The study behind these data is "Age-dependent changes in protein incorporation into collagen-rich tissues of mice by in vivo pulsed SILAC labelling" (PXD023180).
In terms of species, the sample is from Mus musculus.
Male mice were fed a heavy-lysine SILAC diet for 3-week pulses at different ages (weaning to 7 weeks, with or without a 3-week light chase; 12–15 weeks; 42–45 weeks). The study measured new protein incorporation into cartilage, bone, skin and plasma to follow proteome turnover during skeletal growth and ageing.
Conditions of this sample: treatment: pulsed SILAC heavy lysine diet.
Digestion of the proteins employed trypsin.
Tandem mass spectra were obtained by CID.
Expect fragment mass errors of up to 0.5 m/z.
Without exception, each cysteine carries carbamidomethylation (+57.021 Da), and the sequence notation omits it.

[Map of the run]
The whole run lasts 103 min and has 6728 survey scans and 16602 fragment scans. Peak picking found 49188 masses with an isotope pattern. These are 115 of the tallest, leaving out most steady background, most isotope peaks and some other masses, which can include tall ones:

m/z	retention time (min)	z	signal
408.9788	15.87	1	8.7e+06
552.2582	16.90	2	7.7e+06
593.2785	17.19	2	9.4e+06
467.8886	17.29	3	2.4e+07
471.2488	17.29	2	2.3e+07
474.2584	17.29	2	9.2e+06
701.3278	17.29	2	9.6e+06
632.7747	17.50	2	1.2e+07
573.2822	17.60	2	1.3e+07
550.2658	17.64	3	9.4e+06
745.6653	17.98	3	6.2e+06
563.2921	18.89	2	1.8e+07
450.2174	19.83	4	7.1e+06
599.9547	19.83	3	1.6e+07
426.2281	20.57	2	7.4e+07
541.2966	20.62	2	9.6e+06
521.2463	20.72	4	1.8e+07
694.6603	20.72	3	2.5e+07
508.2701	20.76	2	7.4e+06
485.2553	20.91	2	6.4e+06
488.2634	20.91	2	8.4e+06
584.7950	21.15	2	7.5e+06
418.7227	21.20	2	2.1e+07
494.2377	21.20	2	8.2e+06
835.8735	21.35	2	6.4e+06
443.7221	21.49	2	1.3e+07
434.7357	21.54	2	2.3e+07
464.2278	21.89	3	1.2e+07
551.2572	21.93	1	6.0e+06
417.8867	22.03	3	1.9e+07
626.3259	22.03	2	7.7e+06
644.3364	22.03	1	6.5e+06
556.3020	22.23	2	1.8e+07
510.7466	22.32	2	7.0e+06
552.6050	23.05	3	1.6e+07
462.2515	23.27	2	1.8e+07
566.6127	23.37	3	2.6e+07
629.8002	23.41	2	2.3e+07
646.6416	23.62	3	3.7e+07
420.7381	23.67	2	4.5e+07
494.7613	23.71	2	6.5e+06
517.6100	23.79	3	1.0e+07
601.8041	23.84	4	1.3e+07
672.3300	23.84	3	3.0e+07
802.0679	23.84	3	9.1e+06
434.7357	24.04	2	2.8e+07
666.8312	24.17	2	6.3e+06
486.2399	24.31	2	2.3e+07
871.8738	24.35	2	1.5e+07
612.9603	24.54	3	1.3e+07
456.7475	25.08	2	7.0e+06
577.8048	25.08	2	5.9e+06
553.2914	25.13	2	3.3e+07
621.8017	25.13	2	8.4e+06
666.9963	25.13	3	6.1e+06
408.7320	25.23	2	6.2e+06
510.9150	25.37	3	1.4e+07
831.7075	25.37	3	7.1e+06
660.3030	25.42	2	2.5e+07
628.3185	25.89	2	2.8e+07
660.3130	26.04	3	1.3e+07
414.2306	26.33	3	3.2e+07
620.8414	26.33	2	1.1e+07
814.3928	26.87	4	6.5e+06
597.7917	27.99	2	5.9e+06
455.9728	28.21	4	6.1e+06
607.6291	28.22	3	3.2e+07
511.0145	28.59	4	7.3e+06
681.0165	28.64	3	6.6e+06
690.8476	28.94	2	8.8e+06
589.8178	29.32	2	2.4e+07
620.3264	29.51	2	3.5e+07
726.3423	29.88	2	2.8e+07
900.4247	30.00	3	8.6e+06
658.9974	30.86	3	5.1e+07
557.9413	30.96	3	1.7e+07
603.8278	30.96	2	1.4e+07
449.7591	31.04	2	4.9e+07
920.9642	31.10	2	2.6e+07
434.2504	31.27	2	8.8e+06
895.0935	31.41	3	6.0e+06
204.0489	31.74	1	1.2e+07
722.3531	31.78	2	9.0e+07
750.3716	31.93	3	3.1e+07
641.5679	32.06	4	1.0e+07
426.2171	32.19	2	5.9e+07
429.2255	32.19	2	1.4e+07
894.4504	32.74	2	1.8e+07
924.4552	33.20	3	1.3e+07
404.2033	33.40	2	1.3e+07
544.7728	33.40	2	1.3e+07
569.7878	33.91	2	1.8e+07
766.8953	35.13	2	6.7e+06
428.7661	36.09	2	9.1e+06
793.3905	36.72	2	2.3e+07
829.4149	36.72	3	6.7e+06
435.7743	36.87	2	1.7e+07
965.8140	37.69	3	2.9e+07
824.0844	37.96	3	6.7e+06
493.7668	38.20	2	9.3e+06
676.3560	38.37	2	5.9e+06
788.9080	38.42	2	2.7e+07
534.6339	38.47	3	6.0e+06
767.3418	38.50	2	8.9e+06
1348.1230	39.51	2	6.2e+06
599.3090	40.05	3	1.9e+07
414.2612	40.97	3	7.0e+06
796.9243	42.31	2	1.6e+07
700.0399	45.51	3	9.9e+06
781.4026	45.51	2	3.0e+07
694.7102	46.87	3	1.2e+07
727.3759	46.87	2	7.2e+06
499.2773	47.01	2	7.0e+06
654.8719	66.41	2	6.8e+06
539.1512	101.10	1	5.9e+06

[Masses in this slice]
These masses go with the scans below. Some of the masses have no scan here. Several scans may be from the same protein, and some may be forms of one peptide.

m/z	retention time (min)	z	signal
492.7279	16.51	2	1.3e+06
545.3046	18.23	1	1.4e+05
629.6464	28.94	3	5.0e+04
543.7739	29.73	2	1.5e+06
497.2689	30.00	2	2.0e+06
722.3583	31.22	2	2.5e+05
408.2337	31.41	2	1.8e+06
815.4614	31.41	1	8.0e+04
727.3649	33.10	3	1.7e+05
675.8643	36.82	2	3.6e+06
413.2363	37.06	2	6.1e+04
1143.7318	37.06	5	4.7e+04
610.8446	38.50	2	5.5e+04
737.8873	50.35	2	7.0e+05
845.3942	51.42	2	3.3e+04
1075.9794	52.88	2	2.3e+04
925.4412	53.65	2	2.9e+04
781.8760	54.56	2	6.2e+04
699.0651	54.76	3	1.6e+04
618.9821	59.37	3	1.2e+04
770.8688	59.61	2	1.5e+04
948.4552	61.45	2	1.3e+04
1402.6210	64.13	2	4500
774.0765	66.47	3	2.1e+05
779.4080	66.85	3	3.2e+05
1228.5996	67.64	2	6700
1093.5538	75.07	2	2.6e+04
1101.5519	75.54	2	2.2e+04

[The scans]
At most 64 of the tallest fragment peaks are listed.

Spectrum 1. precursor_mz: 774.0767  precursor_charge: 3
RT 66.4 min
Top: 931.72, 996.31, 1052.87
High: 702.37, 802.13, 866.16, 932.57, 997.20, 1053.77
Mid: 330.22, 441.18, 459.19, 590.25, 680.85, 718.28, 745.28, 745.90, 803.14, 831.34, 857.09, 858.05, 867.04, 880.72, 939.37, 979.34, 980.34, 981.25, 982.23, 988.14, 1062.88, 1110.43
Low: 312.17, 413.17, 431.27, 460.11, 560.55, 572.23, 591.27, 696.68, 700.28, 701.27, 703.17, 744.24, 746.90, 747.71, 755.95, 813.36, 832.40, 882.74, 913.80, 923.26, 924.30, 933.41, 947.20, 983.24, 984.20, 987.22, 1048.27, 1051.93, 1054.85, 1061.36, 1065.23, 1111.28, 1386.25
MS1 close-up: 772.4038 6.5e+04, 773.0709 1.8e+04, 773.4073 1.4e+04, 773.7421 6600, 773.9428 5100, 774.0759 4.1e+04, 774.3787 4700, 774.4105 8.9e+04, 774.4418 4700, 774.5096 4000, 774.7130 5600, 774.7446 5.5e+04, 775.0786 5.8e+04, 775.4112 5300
Candidate: TDLEMQIEQLNEELAYLK[Label:13C(6)]K[Label:13C(6)]
Probability: 99%
Could also be: nothing close
From: Keratin, type I cytoskeletal 15 (Krt15, Q61414) (or a close relative)
Marked peaks:
560.55  y9(2+)
680.85  y11(2+)
745.90  y12(2+)
802.13  y13(2+)
866.16  y14(2+)
931.72  y15(2+)
996.31  y16(2+)
1052.87  y17(2+)
702.37  y17(3+)
330.22  b3
459.19  b4
590.25  b5
718.28  b6
831.34  b7
312.17  b3-18
441.18  b4-18
700.28  b6-18
813.36  b7-18
460.11  b4 iso1
591.27  b5 iso1
832.40  b7 iso1

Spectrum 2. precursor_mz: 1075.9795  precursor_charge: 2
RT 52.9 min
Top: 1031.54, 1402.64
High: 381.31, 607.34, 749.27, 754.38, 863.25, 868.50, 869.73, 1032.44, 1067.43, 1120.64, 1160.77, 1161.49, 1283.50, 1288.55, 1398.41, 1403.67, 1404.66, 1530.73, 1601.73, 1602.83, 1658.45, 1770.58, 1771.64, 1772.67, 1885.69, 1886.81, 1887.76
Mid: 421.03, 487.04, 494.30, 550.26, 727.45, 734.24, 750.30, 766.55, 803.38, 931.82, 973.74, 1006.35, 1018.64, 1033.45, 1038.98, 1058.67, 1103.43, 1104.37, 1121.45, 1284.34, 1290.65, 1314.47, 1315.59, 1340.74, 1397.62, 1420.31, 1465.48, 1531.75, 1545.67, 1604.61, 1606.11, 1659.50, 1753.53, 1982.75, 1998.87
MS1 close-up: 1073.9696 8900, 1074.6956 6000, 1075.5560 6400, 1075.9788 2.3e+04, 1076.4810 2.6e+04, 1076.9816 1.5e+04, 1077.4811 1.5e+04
Candidate: CEMEAQNQEYNM[Oxidation]LLDIK[Label:13C(6)]
Probability: 99%
Could also be: nothing close
From: Keratin, type I cytoskeletal 15 (Krt15, Q61414) (or a close relative)
Marked peaks:
381.31  y3
494.30  y4
607.34  y5
754.38  y6
868.50  y7
1031.54  y8
1288.55  y10
1402.64  y11
1530.73  y12
1601.73  y13
421.03  b3
550.26  b4
749.27  b6
863.25  b7
1283.50  b10
1397.62  b11
1770.58  b14
1885.69  b15
1998.87  b16
1103.43  b9-17
1067.43  parent-18(2+)
750.30  b6 iso1
1032.44  y8 iso1
1284.34  b10 iso1
1403.67  y11 iso1
1531.75  y12 iso1
1602.83  y13 iso1
1771.64  b14 iso1

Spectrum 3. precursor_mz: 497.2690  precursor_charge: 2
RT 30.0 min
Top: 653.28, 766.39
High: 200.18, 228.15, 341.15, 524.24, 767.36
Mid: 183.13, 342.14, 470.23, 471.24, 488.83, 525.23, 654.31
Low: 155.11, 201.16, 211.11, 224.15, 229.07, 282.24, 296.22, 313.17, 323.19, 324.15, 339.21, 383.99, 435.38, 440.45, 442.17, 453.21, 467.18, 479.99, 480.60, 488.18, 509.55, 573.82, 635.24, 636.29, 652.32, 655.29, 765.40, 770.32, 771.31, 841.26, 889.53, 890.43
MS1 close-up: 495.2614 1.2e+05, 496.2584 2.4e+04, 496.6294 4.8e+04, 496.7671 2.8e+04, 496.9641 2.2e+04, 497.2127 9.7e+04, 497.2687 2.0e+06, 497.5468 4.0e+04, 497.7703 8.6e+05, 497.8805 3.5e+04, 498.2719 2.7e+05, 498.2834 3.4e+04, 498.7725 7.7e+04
Candidate: NLLEGQDAK[Label:13C(6)]
Probability: 99%
Could also be: nothing close
From: Keratin, type I cytoskeletal 15 (Krt15, Q61414) (or a close relative)
Marked peaks:
224.15  y2
339.21  y3
524.24  y5
653.28  y6
766.39  y7
440.45  y8(2+)
228.15  b2
341.15  b3
470.23  b4
770.32  b7
635.24  y6-18
211.11  b2-17
323.19  b3-18
324.15  b3-17
453.21  b4-17
200.18  a2
313.17  a3
471.24  b4 iso1
525.23  y5 iso1
654.31  y6 iso1
767.36  y7 iso1
771.31  b7 iso1

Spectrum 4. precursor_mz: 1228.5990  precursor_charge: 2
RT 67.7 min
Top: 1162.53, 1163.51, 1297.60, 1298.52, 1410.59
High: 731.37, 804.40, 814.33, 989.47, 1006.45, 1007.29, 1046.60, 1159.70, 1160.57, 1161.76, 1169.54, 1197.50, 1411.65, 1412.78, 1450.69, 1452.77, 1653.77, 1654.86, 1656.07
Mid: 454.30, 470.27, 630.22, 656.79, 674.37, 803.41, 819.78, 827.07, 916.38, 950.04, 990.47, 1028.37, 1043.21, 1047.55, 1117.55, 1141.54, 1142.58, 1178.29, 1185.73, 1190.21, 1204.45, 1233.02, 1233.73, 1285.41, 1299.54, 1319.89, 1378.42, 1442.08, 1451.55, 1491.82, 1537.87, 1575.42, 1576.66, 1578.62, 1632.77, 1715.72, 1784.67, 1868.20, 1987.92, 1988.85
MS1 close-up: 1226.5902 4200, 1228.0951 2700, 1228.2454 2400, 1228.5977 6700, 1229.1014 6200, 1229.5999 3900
Candidate: GALVLGYEGWLAGYQM[Oxidation]NFETSK[Label:13C(6)]
Probability: 90%
Could also be: nothing close
From: Non-selective voltage-gated ion channel VDAC1 (Vdac1, Q60932)
Marked peaks:
470.27  y4
731.37  y6
1006.45  y8
1169.54  y9
1297.60  y11
1410.59  y12
1653.77  y14
454.30  b5
674.37  b7
803.41  b8
1046.60  b10
1159.70  b11
1450.69  b14
989.47  y8-17
1141.54  b11-18
990.47  y8-17 iso1
1047.55  b10 iso1
1142.58  b11-18 iso1
1160.57  b11 iso1
1298.52  y11 iso1
1411.65  y12 iso1
1451.55  b14 iso1
1654.86  y14 iso1

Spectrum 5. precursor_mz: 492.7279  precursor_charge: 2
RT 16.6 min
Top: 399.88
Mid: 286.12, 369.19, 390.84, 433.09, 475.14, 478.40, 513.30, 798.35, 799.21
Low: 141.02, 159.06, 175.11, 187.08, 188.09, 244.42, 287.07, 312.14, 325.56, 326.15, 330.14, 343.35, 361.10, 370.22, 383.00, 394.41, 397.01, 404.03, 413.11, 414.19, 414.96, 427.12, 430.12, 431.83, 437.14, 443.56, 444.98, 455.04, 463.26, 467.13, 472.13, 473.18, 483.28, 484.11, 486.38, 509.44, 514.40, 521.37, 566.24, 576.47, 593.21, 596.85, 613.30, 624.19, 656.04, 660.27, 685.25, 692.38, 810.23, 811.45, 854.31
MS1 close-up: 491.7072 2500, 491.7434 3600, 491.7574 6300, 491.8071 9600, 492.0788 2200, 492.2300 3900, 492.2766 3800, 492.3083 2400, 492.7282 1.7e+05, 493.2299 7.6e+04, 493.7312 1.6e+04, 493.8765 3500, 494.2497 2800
Candidate: [Acetyl]-DQNANQPR
Probability: 35%
Could also be: nothing close
From: Transmembrane protein 253 (Tmem253, Q3UNB8), if the peptide is right
Marked peaks:
175.11  y1
414.19  y7(2+)
286.12  b2
685.25  a6
399.88  b3 or y3

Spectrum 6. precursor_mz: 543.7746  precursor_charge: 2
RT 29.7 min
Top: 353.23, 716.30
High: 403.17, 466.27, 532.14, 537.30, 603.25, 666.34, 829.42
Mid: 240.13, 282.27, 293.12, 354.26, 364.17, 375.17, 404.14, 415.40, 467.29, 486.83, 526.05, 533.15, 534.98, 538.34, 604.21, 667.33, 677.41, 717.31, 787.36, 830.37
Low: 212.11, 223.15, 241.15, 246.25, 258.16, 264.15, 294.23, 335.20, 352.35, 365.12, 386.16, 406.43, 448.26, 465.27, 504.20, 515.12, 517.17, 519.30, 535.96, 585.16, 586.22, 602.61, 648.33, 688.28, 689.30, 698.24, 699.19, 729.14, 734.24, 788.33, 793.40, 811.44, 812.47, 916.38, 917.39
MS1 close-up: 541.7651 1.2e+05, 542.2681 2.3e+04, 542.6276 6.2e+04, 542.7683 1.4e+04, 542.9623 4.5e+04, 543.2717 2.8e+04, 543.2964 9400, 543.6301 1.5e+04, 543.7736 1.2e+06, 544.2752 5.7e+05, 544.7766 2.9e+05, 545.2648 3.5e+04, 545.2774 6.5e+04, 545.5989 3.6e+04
Candidate: EQYEAIAEK[Label:13C(6)]
Probability: 80%
Could also be: EQYEALAEK[Label:13C(6)] (confidence 20%)
From: Keratin, type I cytoskeletal 15 (Krt15, Q61414) (or a close relative)
Marked peaks, assuming the first:
282.27  y2
353.23  y3
466.27  y4
537.30  y5
666.34  y6
829.42  y7
415.40  y7(2+)
258.16  b2
264.15  y2-18
811.44  y7-18
240.13  b2-18
403.17  b3-18
532.14  b4-18
603.25  b5-18
716.30  b6-18
787.36  b7-18
916.38  b8-18
534.98  parent-18(2+)
354.26  y3 iso1
467.29  y4 iso1
538.34  y5 iso1
667.33  y6 iso1
830.37  y7 iso1

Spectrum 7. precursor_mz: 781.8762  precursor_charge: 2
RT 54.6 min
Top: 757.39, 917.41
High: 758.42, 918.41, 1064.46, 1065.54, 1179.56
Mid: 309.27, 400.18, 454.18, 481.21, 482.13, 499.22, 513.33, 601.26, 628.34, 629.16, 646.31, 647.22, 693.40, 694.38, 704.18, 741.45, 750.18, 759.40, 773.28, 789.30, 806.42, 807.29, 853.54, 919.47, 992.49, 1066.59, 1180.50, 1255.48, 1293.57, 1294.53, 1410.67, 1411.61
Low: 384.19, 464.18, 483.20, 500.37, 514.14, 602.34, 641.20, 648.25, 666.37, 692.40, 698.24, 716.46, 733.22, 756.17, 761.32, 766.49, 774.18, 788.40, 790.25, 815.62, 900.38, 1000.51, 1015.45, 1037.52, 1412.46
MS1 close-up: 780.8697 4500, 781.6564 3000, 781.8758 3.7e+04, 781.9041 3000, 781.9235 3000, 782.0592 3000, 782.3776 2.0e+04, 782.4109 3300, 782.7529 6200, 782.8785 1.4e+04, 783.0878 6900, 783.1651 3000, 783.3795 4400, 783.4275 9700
Candidate: VGINDFCPM[Oxidation]GFGVK[Label:13C(6)]
Probability: 55%
Could also be: VGINDFCP[Oxidation]MGFGVK[Label:13C(6)] (confidence 40%)
From: Biglycan (Bgn, P28653)
Marked peaks, assuming the first:
309.27  y3
513.33  y5
757.39  y7
917.41  y8
1064.46  y9
1179.56  y10
1293.57  y11
647.22  y11(2+)
704.18  y12(2+)
384.19  b4
499.22  b5
646.31  b6
806.42  b7
1410.67  b13
900.38  y8-17
481.21  b5-18
482.13  b5-17
628.34  b6-18
629.16  b6-17
788.40  b7-18
789.30  b7-17
500.37  b5 iso1
514.14  y5 iso1
758.42  y7 iso1
790.25  b7-17 iso1
807.29  b7 iso1
918.41  y8 iso1
1065.54  y9 iso1
1180.50  y10 iso1

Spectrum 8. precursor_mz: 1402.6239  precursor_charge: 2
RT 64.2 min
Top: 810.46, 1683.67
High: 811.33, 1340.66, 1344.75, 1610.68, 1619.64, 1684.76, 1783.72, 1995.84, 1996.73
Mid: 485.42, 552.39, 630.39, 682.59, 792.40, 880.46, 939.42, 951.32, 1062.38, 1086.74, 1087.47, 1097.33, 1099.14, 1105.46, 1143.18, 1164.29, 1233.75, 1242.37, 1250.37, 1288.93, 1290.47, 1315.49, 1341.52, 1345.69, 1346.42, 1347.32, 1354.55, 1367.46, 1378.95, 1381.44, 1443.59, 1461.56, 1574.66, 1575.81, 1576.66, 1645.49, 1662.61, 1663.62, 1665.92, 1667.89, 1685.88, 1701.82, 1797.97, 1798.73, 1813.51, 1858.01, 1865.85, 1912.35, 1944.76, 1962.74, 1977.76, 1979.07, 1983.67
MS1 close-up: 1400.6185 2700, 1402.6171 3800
Candidate: NMNCIEMGGNPLENSGFEPGAFDGLK[Label:13C(6)]
Probability: 90%
Could also be: nothing close
From: Biglycan (Bgn, P28653)
Marked peaks:
810.46  y8
939.42  y9
1344.75  y13
1683.67  y16
1797.97  y17
1143.18  y22(2+)
1574.66  b14
1865.85  b17
792.40  y8-18
1665.92  y16-18
1443.59  b13-17
1701.82  b16-17
1977.76  b18-17
1086.74  y10 or y21(2+)
811.33  y8 iso1
1345.69  y13 iso1
1575.81  b14 iso1
1684.76  y16 iso1

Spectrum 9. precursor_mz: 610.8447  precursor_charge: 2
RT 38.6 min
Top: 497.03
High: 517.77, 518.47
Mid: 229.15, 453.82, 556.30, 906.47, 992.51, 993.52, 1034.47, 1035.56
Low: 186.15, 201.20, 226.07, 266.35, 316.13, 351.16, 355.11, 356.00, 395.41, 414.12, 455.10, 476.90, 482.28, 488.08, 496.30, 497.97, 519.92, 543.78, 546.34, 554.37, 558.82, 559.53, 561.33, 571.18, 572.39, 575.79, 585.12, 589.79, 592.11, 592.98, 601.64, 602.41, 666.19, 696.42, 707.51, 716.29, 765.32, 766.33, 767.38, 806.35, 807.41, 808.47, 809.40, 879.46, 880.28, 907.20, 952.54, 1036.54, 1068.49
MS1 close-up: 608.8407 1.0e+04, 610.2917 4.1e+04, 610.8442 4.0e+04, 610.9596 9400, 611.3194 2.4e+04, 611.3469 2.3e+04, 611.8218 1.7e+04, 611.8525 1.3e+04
Candidate: VEPQATISEIK[Label:13C(6)]
Probability: 99%
Could also be: nothing close
From: Very-long-chain enoyl-CoA reductase (Tecr, Q9CY27)
Marked peaks:
266.35  y2
767.38  y7
992.51  y9
497.03  y9(2+)
229.15  b2
453.82  b4
1068.49  b10
993.52  y9 iso1

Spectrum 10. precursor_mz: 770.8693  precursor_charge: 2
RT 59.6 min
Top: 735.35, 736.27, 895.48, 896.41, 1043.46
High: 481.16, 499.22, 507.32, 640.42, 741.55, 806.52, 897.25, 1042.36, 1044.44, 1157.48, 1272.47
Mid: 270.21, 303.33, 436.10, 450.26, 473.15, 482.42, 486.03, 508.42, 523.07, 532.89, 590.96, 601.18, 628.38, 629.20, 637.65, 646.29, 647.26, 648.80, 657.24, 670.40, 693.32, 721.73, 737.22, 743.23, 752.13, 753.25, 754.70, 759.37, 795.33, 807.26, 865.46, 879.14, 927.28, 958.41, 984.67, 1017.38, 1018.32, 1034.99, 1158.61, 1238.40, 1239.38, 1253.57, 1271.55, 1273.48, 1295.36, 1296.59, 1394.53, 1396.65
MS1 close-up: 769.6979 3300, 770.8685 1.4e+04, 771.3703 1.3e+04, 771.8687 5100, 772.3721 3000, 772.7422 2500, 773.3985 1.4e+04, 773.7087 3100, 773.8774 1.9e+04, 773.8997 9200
Candidate: VGINDFCPMGFGVK
Probability: 99%
Could also be: nothing close
From: Biglycan (Bgn, P28653)
Marked peaks:
303.33  y3
450.26  y4
507.32  y5
735.35  y7
895.48  y8
1042.36  y9
1157.48  y10
1271.55  y11
270.21  b3
499.22  b5
646.29  b6
806.52  b7
1238.40  b11
1295.36  b12
1394.53  b13
1253.57  y11-18
481.16  b5-18
628.38  b6-18
629.20  b6-17
1017.38  b9-17
508.42  y5 iso1
896.41  y8 iso1
1158.61  y10 iso1

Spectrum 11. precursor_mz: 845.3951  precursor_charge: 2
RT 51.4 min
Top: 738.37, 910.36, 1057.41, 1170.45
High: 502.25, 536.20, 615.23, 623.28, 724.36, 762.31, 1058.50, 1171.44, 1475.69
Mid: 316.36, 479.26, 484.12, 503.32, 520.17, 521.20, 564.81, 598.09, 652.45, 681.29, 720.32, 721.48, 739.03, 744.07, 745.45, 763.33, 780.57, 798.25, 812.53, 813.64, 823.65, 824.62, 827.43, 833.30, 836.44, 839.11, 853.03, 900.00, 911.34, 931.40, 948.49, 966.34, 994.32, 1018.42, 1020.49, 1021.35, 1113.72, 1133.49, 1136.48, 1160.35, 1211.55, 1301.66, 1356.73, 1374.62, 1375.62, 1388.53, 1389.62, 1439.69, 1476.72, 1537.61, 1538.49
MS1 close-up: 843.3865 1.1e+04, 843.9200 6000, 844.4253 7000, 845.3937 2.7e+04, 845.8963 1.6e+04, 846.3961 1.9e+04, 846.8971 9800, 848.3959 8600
Candidate: TLSSMIM[Oxidation]ADTSGYYK[Label:13C(6)]
Probability: 99%
Could also be: nothing close
From: Annexin A8 (Anxa8, O35640)
Marked peaks:
479.26  y3
536.20  y4
623.28  y5
724.36  y6
910.36  y8
1057.41  y9
1170.45  y10
1301.66  y11
1388.53  y12
1475.69  y13
738.37  y13(2+)
520.17  b5
966.34  b9
1211.55  b12
1374.62  b13
1537.61  b14
502.25  b5-18
615.23  b6-18
762.31  b7-18
833.30  b8-18
948.49  b9-18
1136.48  b11-18
836.44  parent-18(2+)
503.32  b5-18 iso1
763.33  b7-18 iso1
911.34  y8 iso1
1058.50  y9 iso1
1171.44  y10 iso1
1476.72  y13 iso1

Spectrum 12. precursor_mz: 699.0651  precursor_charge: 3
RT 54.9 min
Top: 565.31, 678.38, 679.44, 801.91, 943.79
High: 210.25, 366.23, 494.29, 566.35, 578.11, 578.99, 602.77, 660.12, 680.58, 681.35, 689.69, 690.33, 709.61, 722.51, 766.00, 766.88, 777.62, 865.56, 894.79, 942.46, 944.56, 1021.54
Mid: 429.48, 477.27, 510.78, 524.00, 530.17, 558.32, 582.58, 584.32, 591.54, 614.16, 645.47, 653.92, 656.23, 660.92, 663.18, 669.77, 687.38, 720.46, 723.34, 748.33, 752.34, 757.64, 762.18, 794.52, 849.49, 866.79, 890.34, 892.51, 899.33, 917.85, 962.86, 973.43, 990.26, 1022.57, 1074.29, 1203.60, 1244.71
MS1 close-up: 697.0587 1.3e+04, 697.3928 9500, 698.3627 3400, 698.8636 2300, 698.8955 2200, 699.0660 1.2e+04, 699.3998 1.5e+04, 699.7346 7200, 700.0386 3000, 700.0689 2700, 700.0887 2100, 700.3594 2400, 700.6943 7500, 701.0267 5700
Candidate: VISELNGK[Label:13C(6)]NIEDVIAQGVGK[Label:13C(6)]
Probability: 99%
Could also be: nothing close
From: Large ribosomal subunit protein P2 (Rplp2, P99027)
Marked peaks:
210.25  y2
366.23  y4
494.29  y5
565.31  y6
678.38  y7
892.51  y9
1021.54  y10
720.46  y14(2+)
942.46  y18(2+)
656.23  b6
1203.60  b11
660.12  b12(2+)
709.61  b13(2+)
766.00  b14(2+)
801.91  b15(2+)
865.56  b16(2+)
943.79  b18(2+)
477.27  y5-17
777.62  y15(2+) or y8
566.35  y6 iso1
1022.57  y10 iso1

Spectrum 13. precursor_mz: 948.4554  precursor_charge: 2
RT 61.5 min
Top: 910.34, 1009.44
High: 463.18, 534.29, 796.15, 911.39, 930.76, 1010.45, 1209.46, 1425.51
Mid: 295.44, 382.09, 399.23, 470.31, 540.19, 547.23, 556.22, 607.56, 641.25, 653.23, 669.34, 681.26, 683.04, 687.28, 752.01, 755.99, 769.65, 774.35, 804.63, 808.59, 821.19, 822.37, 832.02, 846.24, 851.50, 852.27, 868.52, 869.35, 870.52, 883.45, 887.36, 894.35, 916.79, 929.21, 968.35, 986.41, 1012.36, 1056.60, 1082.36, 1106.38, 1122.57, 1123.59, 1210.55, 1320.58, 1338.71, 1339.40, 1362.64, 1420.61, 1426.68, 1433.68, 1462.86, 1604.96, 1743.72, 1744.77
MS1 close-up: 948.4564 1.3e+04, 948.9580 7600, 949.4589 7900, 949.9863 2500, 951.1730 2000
Candidate: LEDLSESIVNDFAYM[Oxidation]K[Label:13C(6)]
Probability: 99%
Could also be: nothing close
From: Transmembrane emp24 domain-containing protein 10 (Tmed10, Q9D1D4)
Marked peaks:
463.18  y3
534.29  y4
681.26  y5
796.15  y6
910.34  y7
1009.44  y8
1122.57  y9
1209.46  y10
1338.71  y11
1425.51  y12
687.28  b6
774.35  b7
887.36  b8
986.41  b9
1362.64  b12
1433.68  b13
1743.72  b15
1320.58  y11-18
540.19  b5-18
669.34  b6-18
869.35  b8-18
968.35  b9-18
870.52  b8-18 iso1
911.39  y7 iso1
1010.45  y8 iso1
1210.55  y10 iso1
1426.68  y12 iso1
1744.77  b15 iso1

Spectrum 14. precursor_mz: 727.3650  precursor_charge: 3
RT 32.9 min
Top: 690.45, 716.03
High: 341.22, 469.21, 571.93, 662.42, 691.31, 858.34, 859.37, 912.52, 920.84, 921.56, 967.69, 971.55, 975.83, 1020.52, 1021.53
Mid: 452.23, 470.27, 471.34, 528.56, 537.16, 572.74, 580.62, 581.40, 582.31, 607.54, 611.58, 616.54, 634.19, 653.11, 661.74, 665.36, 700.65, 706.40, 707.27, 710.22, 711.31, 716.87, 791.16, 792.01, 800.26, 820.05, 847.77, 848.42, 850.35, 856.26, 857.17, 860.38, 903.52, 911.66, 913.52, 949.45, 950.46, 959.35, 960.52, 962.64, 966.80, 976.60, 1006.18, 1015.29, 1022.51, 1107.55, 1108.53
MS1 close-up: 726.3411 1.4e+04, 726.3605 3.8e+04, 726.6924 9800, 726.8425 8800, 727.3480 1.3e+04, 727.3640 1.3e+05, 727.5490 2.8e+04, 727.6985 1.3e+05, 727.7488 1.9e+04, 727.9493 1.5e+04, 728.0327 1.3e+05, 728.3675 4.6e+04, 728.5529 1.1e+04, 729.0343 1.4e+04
Candidate: TEELNK[Label:13C(6)]EVASNTEM[Oxidation]IQTSK[Label:13C(6)]
Probability: 99%
Could also be: nothing close
From: Keratin, type I cytoskeletal 15 (Krt15, Q61414) (or a close relative)
Marked peaks:
341.22  y3
469.21  y4
582.31  y5
858.34  y7
959.35  y8
537.16  y9(2+)
616.54  y11(2+)
850.35  b7
949.45  b8
1020.52  b9
1107.55  b10
661.74  b12(2+)
452.23  y4-17
470.27  y4 iso1
960.52  y8 iso1
1108.53  b10 iso1

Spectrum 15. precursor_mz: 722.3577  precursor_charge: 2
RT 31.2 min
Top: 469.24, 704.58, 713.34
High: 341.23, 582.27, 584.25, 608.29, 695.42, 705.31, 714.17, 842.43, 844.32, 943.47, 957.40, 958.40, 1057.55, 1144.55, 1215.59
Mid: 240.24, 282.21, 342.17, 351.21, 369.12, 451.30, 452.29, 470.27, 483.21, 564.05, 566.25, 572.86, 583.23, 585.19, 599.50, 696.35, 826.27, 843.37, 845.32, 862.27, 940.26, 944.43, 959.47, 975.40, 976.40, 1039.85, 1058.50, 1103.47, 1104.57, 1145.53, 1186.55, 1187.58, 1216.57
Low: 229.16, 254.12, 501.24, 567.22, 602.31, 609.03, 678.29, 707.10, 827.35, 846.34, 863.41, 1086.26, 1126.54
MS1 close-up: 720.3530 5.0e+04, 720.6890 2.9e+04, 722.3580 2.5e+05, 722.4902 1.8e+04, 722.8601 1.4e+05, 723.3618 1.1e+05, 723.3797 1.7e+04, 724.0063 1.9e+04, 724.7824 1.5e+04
Compared with scan 14, the neutral mass is about 736.37 Da lighter. Shared peaks include scan 14's y3, y4 and y5.
Candidate: EVASNTEMIQTSK[Label:13C(6)]
Probability: 99%
Could also be: nothing close
From: Keratin, type I cytoskeletal 15 (Krt15, Q61414) (or a close relative)
Marked peaks:
240.24  y2
341.23  y3
469.24  y4
582.27  y5
842.43  y7
943.47  y8
1057.55  y9
1144.55  y10
572.86  y10(2+)
1215.59  y11
608.29  y11(2+)
229.16  b2
501.24  b5
602.31  b6
862.27  b8
975.40  b9
1103.47  b10
451.30  y4-18
1126.54  y10-18
599.50  y11-18(2+)
282.21  b3-18
369.12  b4-18
483.21  b5-18
584.25  b6-18
844.32  b8-18
957.40  b9-18
1186.55  b11-18
470.27  y4 iso1
583.23  y5 iso1
585.19  b6-18 iso1
843.37  y7 iso1
863.41  b8 iso1
944.43  y8 iso1
976.40  b9 iso1
1058.50  y9 iso1
1104.57  b10 iso1
1145.53  y10 iso1
1216.57  y11 iso1

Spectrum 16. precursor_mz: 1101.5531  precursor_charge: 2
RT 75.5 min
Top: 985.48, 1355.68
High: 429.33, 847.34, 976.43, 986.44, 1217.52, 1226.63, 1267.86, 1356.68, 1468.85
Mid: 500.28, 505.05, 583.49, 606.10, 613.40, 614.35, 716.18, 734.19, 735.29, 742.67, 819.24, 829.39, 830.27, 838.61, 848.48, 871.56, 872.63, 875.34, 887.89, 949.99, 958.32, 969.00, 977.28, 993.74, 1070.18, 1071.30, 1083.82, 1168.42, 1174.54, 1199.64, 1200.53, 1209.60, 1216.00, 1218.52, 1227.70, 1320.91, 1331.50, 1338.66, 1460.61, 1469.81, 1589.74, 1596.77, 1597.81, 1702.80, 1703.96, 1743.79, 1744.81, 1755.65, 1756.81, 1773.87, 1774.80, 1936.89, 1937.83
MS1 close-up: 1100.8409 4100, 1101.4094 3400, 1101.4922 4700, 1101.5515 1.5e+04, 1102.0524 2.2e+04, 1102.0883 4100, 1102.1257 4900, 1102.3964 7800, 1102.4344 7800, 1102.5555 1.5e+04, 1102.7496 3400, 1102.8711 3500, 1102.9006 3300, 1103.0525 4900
Candidate: TDLEM[Oxidation]QIEQLNEELAYLK[Label:13C(6)]
Probability: 99%
Could also be: nothing close
From: Keratin, type I cytoskeletal 15 (Krt15, Q61414) (or a close relative)
Marked peaks:
429.33  y3
500.28  y4
613.40  y5
871.56  y7
985.48  y8
1226.63  y10
1355.68  y11
1468.85  y12
1596.77  y13
1743.79  y14
993.74  y16(2+)
606.10  b5
734.19  b6
847.34  b7
976.43  b8
1217.52  b10
1331.50  b11
1460.61  b12
1589.74  b13
1702.80  b14
1773.87  b15
1936.89  b16
1209.60  y10-17
1338.66  y11-17
716.18  b6-18
829.39  b7-18
958.32  b8-18
1199.64  b10-18
1755.65  b15-18
1756.81  b15-17
614.35  y5 iso1
735.29  b6 iso1
848.48  b7 iso1
977.28  b8 iso1
986.44  y8 iso1
1218.52  b10 iso1
1227.70  y10 iso1
1356.68  y11 iso1
1469.81  y12 iso1
1597.81  y13 iso1
1703.96  b14 iso1
1744.81  y14 iso1
1774.80  b15 iso1
1937.83  b16 iso1

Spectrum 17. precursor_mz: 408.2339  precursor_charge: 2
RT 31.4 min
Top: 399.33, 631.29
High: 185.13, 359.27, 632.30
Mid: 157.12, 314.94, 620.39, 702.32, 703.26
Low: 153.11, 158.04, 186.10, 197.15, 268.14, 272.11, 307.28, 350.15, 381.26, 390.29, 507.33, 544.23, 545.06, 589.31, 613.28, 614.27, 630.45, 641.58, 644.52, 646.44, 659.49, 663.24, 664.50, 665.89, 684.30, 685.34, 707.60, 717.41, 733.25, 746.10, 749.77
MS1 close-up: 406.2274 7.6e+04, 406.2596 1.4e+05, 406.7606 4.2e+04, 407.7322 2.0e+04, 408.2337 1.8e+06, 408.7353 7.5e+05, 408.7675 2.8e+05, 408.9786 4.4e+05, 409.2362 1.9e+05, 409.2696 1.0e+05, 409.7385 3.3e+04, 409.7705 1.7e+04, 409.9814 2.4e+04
Candidate: LASYLDK[Label:13C(6)]
Probability: 99%
Could also be: nothing close
From: Keratin, type I cytoskeletal 15 (Krt15, Q61414) (or a close relative)
Marked peaks:
153.11  y1
268.14  y2
381.26  y3
544.23  y4
631.29  y5
702.32  y6
185.13  b2
272.11  b3
613.28  y5-18
684.30  y6-18
157.12  a2
399.33  parent-18(2+)
545.06  y4 iso1
632.30  y5 iso1
703.26  y6 iso1

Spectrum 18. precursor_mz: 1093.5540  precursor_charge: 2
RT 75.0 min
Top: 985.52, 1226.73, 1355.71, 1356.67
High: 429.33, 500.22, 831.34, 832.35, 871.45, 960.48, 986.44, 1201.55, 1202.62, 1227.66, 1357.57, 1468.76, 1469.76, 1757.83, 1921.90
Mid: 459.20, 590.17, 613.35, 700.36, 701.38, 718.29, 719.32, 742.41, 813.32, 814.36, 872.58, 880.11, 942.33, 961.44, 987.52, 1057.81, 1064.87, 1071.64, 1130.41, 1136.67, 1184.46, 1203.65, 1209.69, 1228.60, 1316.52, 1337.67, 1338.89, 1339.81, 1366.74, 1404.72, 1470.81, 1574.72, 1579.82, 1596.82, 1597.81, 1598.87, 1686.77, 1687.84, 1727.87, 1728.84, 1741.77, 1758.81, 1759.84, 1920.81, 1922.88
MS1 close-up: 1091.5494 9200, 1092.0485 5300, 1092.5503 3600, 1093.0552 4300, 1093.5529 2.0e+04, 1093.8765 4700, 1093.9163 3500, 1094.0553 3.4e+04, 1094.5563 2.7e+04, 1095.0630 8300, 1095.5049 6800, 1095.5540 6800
Against scan 16, the neutral mass is about 16.00 Da lighter. Recurring here: that scan's y4, y5, y7, y8, y10, y11, y12 and y13. Moved by the same mass: scan 16's b5 to 590.17, b6 to 718.29, b7 to 831.34, b8 to 960.48, b10 to 1201.55.
Candidate: TDLEMQIEQLNEELAYLK[Label:13C(6)]
Probability: 99%
Could also be: nothing close
From: Keratin, type I cytoskeletal 15 (Krt15, Q61414) (or a close relative)
Marked peaks:
429.33  y3
500.22  y4
613.35  y5
742.41  y6
871.45  y7
985.52  y8
1226.73  y10
1355.71  y11
1468.76  y12
1596.82  y13
1727.87  y14
459.20  b4
590.17  b5
718.29  b6
831.34  b7
960.48  b8
1201.55  b10
1686.77  b14
1757.83  b15
1920.81  b16
1209.69  y10-17
1337.67  y11-18
1579.82  y13-17
700.36  b6-18
701.38  b6-17
813.32  b7-18
942.33  b8-18
1184.46  b10-17
719.32  b6 iso1
832.35  b7 iso1
872.58  y7 iso1
961.44  b8 iso1
986.44  y8 iso1
1202.62  b10 iso1
1227.66  y10 iso1
1356.67  y11 iso1
1469.76  y12 iso1
1597.81  y13 iso1
1687.84  b14 iso1
1728.84  y14 iso1
1758.81  b15 iso1

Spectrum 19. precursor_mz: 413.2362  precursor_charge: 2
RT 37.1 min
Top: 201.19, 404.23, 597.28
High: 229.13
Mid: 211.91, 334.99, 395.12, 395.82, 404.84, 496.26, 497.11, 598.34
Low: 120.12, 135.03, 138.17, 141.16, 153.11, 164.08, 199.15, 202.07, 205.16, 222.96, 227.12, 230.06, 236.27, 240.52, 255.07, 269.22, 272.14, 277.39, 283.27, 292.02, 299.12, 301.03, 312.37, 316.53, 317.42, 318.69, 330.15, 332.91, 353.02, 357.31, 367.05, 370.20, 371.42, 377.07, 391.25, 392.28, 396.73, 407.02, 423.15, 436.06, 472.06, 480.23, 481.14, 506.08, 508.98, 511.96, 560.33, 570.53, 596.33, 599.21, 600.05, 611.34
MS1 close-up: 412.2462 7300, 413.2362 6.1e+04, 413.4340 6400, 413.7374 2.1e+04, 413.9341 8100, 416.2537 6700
Candidate: DLTETLK[Label:13C(6)]
Probability: 95%
Could also be: nothing close
From: Annexin A8 (Anxa8, O35640)
Marked peaks:
496.26  y4
597.28  y5
229.13  b2
330.15  b3
201.19  a2
404.23  parent-18(2+)
598.34  y5 iso1

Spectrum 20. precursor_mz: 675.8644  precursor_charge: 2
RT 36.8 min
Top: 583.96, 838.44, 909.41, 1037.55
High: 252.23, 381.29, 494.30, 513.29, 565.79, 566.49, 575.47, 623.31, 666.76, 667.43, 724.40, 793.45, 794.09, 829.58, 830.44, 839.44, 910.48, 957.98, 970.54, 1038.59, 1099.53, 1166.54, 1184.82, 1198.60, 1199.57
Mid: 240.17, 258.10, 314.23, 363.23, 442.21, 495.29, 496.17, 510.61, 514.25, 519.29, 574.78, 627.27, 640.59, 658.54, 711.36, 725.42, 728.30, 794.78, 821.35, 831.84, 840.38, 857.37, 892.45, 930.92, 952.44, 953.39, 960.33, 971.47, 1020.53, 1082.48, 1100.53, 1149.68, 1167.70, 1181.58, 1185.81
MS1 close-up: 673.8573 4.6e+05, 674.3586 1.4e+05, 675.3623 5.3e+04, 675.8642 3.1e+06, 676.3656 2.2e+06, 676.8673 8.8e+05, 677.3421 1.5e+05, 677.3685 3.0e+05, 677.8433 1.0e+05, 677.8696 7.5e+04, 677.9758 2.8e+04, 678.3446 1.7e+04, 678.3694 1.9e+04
Candidate: ALEQANTELEVK[Label:13C(6)]
Probability: 99%
Could also be: nothing close
From: Keratin, type I cytoskeletal 15 (Krt15, Q61414) (or a close relative)
Marked peaks:
252.23  y2
381.29  y3
494.30  y4
623.31  y5
724.40  y6
838.44  y7
909.41  y8
1037.55  y9
519.29  y9(2+)
1166.54  y10
583.96  y10(2+)
640.59  y11(2+)
314.23  b3
442.21  b4
513.29  b5
627.27  b6
728.30  b7
857.37  b8
970.54  b9
1099.53  b10
1198.60  b11
892.45  y8-17
1020.53  y9-17
496.17  b5-17
711.36  b7-17
952.44  b9-18
953.39  b9-17
1082.48  b10-17
1181.58  b11-17
666.76  parent-18(2+)
514.25  b5 iso1
725.42  y6 iso1
839.44  y7 iso1
910.48  y8 iso1
971.47  b9 iso1
1038.59  y9 iso1
1100.53  b10 iso1
1167.70  y10 iso1
1199.57  b11 iso1

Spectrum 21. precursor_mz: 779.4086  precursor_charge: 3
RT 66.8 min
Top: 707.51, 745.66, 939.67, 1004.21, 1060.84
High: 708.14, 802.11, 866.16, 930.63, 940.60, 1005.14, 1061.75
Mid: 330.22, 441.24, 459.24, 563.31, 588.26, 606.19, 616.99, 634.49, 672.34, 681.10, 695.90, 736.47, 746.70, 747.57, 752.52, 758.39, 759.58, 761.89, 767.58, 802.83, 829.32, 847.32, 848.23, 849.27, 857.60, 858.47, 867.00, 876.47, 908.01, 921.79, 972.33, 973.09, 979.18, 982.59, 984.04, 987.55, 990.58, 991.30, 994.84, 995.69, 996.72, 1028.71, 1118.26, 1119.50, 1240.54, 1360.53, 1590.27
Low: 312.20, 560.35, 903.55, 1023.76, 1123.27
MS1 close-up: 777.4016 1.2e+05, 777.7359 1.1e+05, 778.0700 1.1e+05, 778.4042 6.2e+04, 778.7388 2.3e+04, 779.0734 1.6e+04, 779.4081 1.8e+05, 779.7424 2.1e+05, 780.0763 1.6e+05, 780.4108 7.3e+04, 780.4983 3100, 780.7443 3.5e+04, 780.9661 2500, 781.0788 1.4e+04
Compared with scan 1, the neutral mass is about 16.00 Da heavier. The peaks in common include that scan's b3, b4, y9(2+), y11(2+), y12(2+), y13(2+) and y14(2+). Shifted by that mass, divided by the ion's charge: scan 1's b5 to 606.19, b7 to 847.32, y15(2+) to 939.67, y16(2+) to 1004.21, y17(2+) to 1060.84.
Candidate: TDLEM[Oxidation]QIEQLNEELAYLK[Label:13C(6)]K[Label:13C(6)]
Probability: 99%
Could also be: nothing close
From: Keratin, type I cytoskeletal 15 (Krt15, Q61414) (or a close relative)
Marked peaks:
563.31  y4
634.49  y5
876.47  y7
1119.50  y9
560.35  y9(2+)
616.99  y10(2+)
681.10  y11(2+)
745.66  y12(2+)
802.11  y13(2+)
866.16  y14(2+)
939.67  y15(2+)
1004.21  y16(2+)
1060.84  y17(2+)
707.51  y17(3+)
1118.26  y18(2+)
330.22  b3
459.24  b4
606.19  b5
847.32  b7
987.55  y8-18
736.47  y12-18(2+)
930.63  y15-18(2+)
312.20  b3-18
441.24  b4-18
588.26  b5-18
829.32  b7-18

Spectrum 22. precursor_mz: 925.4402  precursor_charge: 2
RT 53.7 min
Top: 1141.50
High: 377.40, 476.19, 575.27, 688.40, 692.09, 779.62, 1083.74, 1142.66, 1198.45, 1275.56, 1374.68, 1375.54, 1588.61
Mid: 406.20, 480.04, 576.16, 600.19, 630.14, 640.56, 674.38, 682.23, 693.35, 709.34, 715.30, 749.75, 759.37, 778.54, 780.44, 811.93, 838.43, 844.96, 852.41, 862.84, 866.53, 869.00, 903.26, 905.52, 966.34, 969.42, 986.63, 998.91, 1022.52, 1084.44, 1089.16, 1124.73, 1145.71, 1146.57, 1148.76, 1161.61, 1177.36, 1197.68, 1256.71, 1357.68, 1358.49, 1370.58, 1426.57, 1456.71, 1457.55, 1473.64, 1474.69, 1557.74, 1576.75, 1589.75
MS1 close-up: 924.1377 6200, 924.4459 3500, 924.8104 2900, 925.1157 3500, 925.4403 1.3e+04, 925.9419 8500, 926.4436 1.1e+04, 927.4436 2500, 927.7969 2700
Candidate: YEMGNNPENLLVVDSR
Probability: 99%
Could also be: nothing close
From: Desmoglein-1-alpha (Dsg1a, Q61495) (or a close relative)
Marked peaks:
476.19  y4
575.27  y5
688.40  y6
1141.50  y10
1426.57  y13
1557.74  y14
779.62  y14(2+)
709.34  b6
1275.56  b11
1374.68  b12
1473.64  b13
1588.61  b14
406.20  b3-18
692.09  b6-17
1456.71  b13-17
576.16  y5 iso1
1142.66  y10 iso1
1375.54  b12 iso1
1457.55  b13-17 iso1
1474.69  b13 iso1
1589.75  b14 iso1

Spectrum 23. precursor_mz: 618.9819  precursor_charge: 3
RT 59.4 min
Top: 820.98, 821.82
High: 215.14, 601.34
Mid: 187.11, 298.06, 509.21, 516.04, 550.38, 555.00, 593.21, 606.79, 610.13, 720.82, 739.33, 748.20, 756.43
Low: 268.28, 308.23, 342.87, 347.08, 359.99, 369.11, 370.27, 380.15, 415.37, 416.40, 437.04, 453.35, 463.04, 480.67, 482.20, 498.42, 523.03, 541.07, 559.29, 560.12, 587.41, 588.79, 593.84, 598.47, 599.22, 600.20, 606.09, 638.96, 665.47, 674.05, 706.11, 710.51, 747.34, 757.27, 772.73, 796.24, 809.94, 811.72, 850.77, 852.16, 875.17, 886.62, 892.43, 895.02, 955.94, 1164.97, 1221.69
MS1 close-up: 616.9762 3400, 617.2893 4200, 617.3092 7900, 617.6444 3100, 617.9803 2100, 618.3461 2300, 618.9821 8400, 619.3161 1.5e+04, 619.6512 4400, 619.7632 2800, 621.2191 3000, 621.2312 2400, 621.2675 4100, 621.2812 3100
Candidate: DVEAWFFSK[Label:13C(6)]TEELNK[Label:13C(6)]
Probability: 99%
Could also be: nothing close
From: Keratin, type I cytoskeletal 15 (Krt15, Q61414) (or a close relative)
Marked peaks:
380.15  y3
509.21  y4
739.33  y6
480.67  y8(2+)
720.82  y11(2+)
756.43  y12(2+)
820.98  y13(2+)
215.14  b2
601.34  b5
748.20  b6
187.11  a2

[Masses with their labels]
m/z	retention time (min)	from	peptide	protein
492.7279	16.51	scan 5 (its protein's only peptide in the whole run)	[Acetyl]-DQNANQPR (only a guess)	Tmem253, if the peptide is right (rests on one peptide)
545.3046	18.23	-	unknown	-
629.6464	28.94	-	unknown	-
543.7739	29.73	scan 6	EQYEAIAEK[Label:13C(6)] (I or L uncertain)	Krt15 (or a close relative)
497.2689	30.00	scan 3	NLLEGQDAK[Label:13C(6)]	Krt15 (or a close relative)
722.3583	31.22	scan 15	EVASNTEMIQTSK[Label:13C(6)]	Krt15 (or a close relative)
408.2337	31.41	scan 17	LASYLDK[Label:13C(6)]	Krt15 (or a close relative)
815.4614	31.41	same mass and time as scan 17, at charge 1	LASYLDK[Label:13C(6)]	Krt15 (or a close relative)
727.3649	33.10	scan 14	TEELNK[Label:13C(6)]EVASNTEM[Oxidation]IQTSK[Label:13C(6)]	Krt15 (or a close relative)
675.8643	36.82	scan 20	ALEQANTELEVK[Label:13C(6)]	Krt15 (or a close relative)
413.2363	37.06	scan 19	DLTETLK[Label:13C(6)]	Anxa8
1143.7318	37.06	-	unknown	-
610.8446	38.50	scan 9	VEPQATISEIK[Label:13C(6)]	Tecr
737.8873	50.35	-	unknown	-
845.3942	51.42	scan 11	TLSSMIM[Oxidation]ADTSGYYK[Label:13C(6)]	Anxa8
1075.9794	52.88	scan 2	CEMEAQNQEYNM[Oxidation]LLDIK[Label:13C(6)]	Krt15 (or a close relative)
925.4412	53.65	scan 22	YEMGNNPENLLVVDSR	Dsg1a (or a close relative)
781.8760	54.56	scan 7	VGINDFCPM[Oxidation]GFGVK[Label:13C(6)] (site uncertain)	Bgn
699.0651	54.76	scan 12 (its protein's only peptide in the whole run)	VISELNGK[Label:13C(6)]NIEDVIAQGVGK[Label:13C(6)]	Rplp2 (rests on one peptide)
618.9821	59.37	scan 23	DVEAWFFSK[Label:13C(6)]TEELNK[Label:13C(6)]	Krt15 (or a close relative)
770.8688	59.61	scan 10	VGINDFCPMGFGVK	Bgn
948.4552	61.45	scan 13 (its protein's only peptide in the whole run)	LEDLSESIVNDFAYM[Oxidation]K[Label:13C(6)]	Tmed10 (rests on one peptide)
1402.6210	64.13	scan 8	NMNCIEMGGNPLENSGFEPGAFDGLK[Label:13C(6)]	Bgn
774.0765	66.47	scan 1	TDLEMQIEQLNEELAYLK[Label:13C(6)]K[Label:13C(6)]	Krt15 (or a close relative)
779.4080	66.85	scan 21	TDLEM[Oxidation]QIEQLNEELAYLK[Label:13C(6)]K[Label:13C(6)]	Krt15 (or a close relative)
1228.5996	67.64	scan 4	GALVLGYEGWLAGYQM[Oxidation]NFETSK[Label:13C(6)]	Vdac1
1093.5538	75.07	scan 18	TDLEMQIEQLNEELAYLK[Label:13C(6)]	Krt15 (or a close relative)
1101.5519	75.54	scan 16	TDLEM[Oxidation]QIEQLNEELAYLK[Label:13C(6)]	Krt15 (or a close relative)

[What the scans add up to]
- Scans 1, 2, 3, 6, 14, 15, 16, 17, 18, 20, 21 and 23: 10 peptides of Keratin, type I cytoskeletal 15 (Krt15, Q61414). These scans cover residues 109-115, 118-129, 217-235, 273-281, 285-312, 373-389 and 401-409 of its 452 residues. 2 of the peptides could also come from a close relative.
- Scans 7, 8 and 10: 2 peptides of Biglycan (Bgn, P28653). These scans cover residues 185-210 and 316-329 of its 369 residues.
- Scans 11 and 19: 2 peptides of Annexin A8 (Anxa8, O35640). These scans cover residues 70-76 and 302-316 of its 327 residues.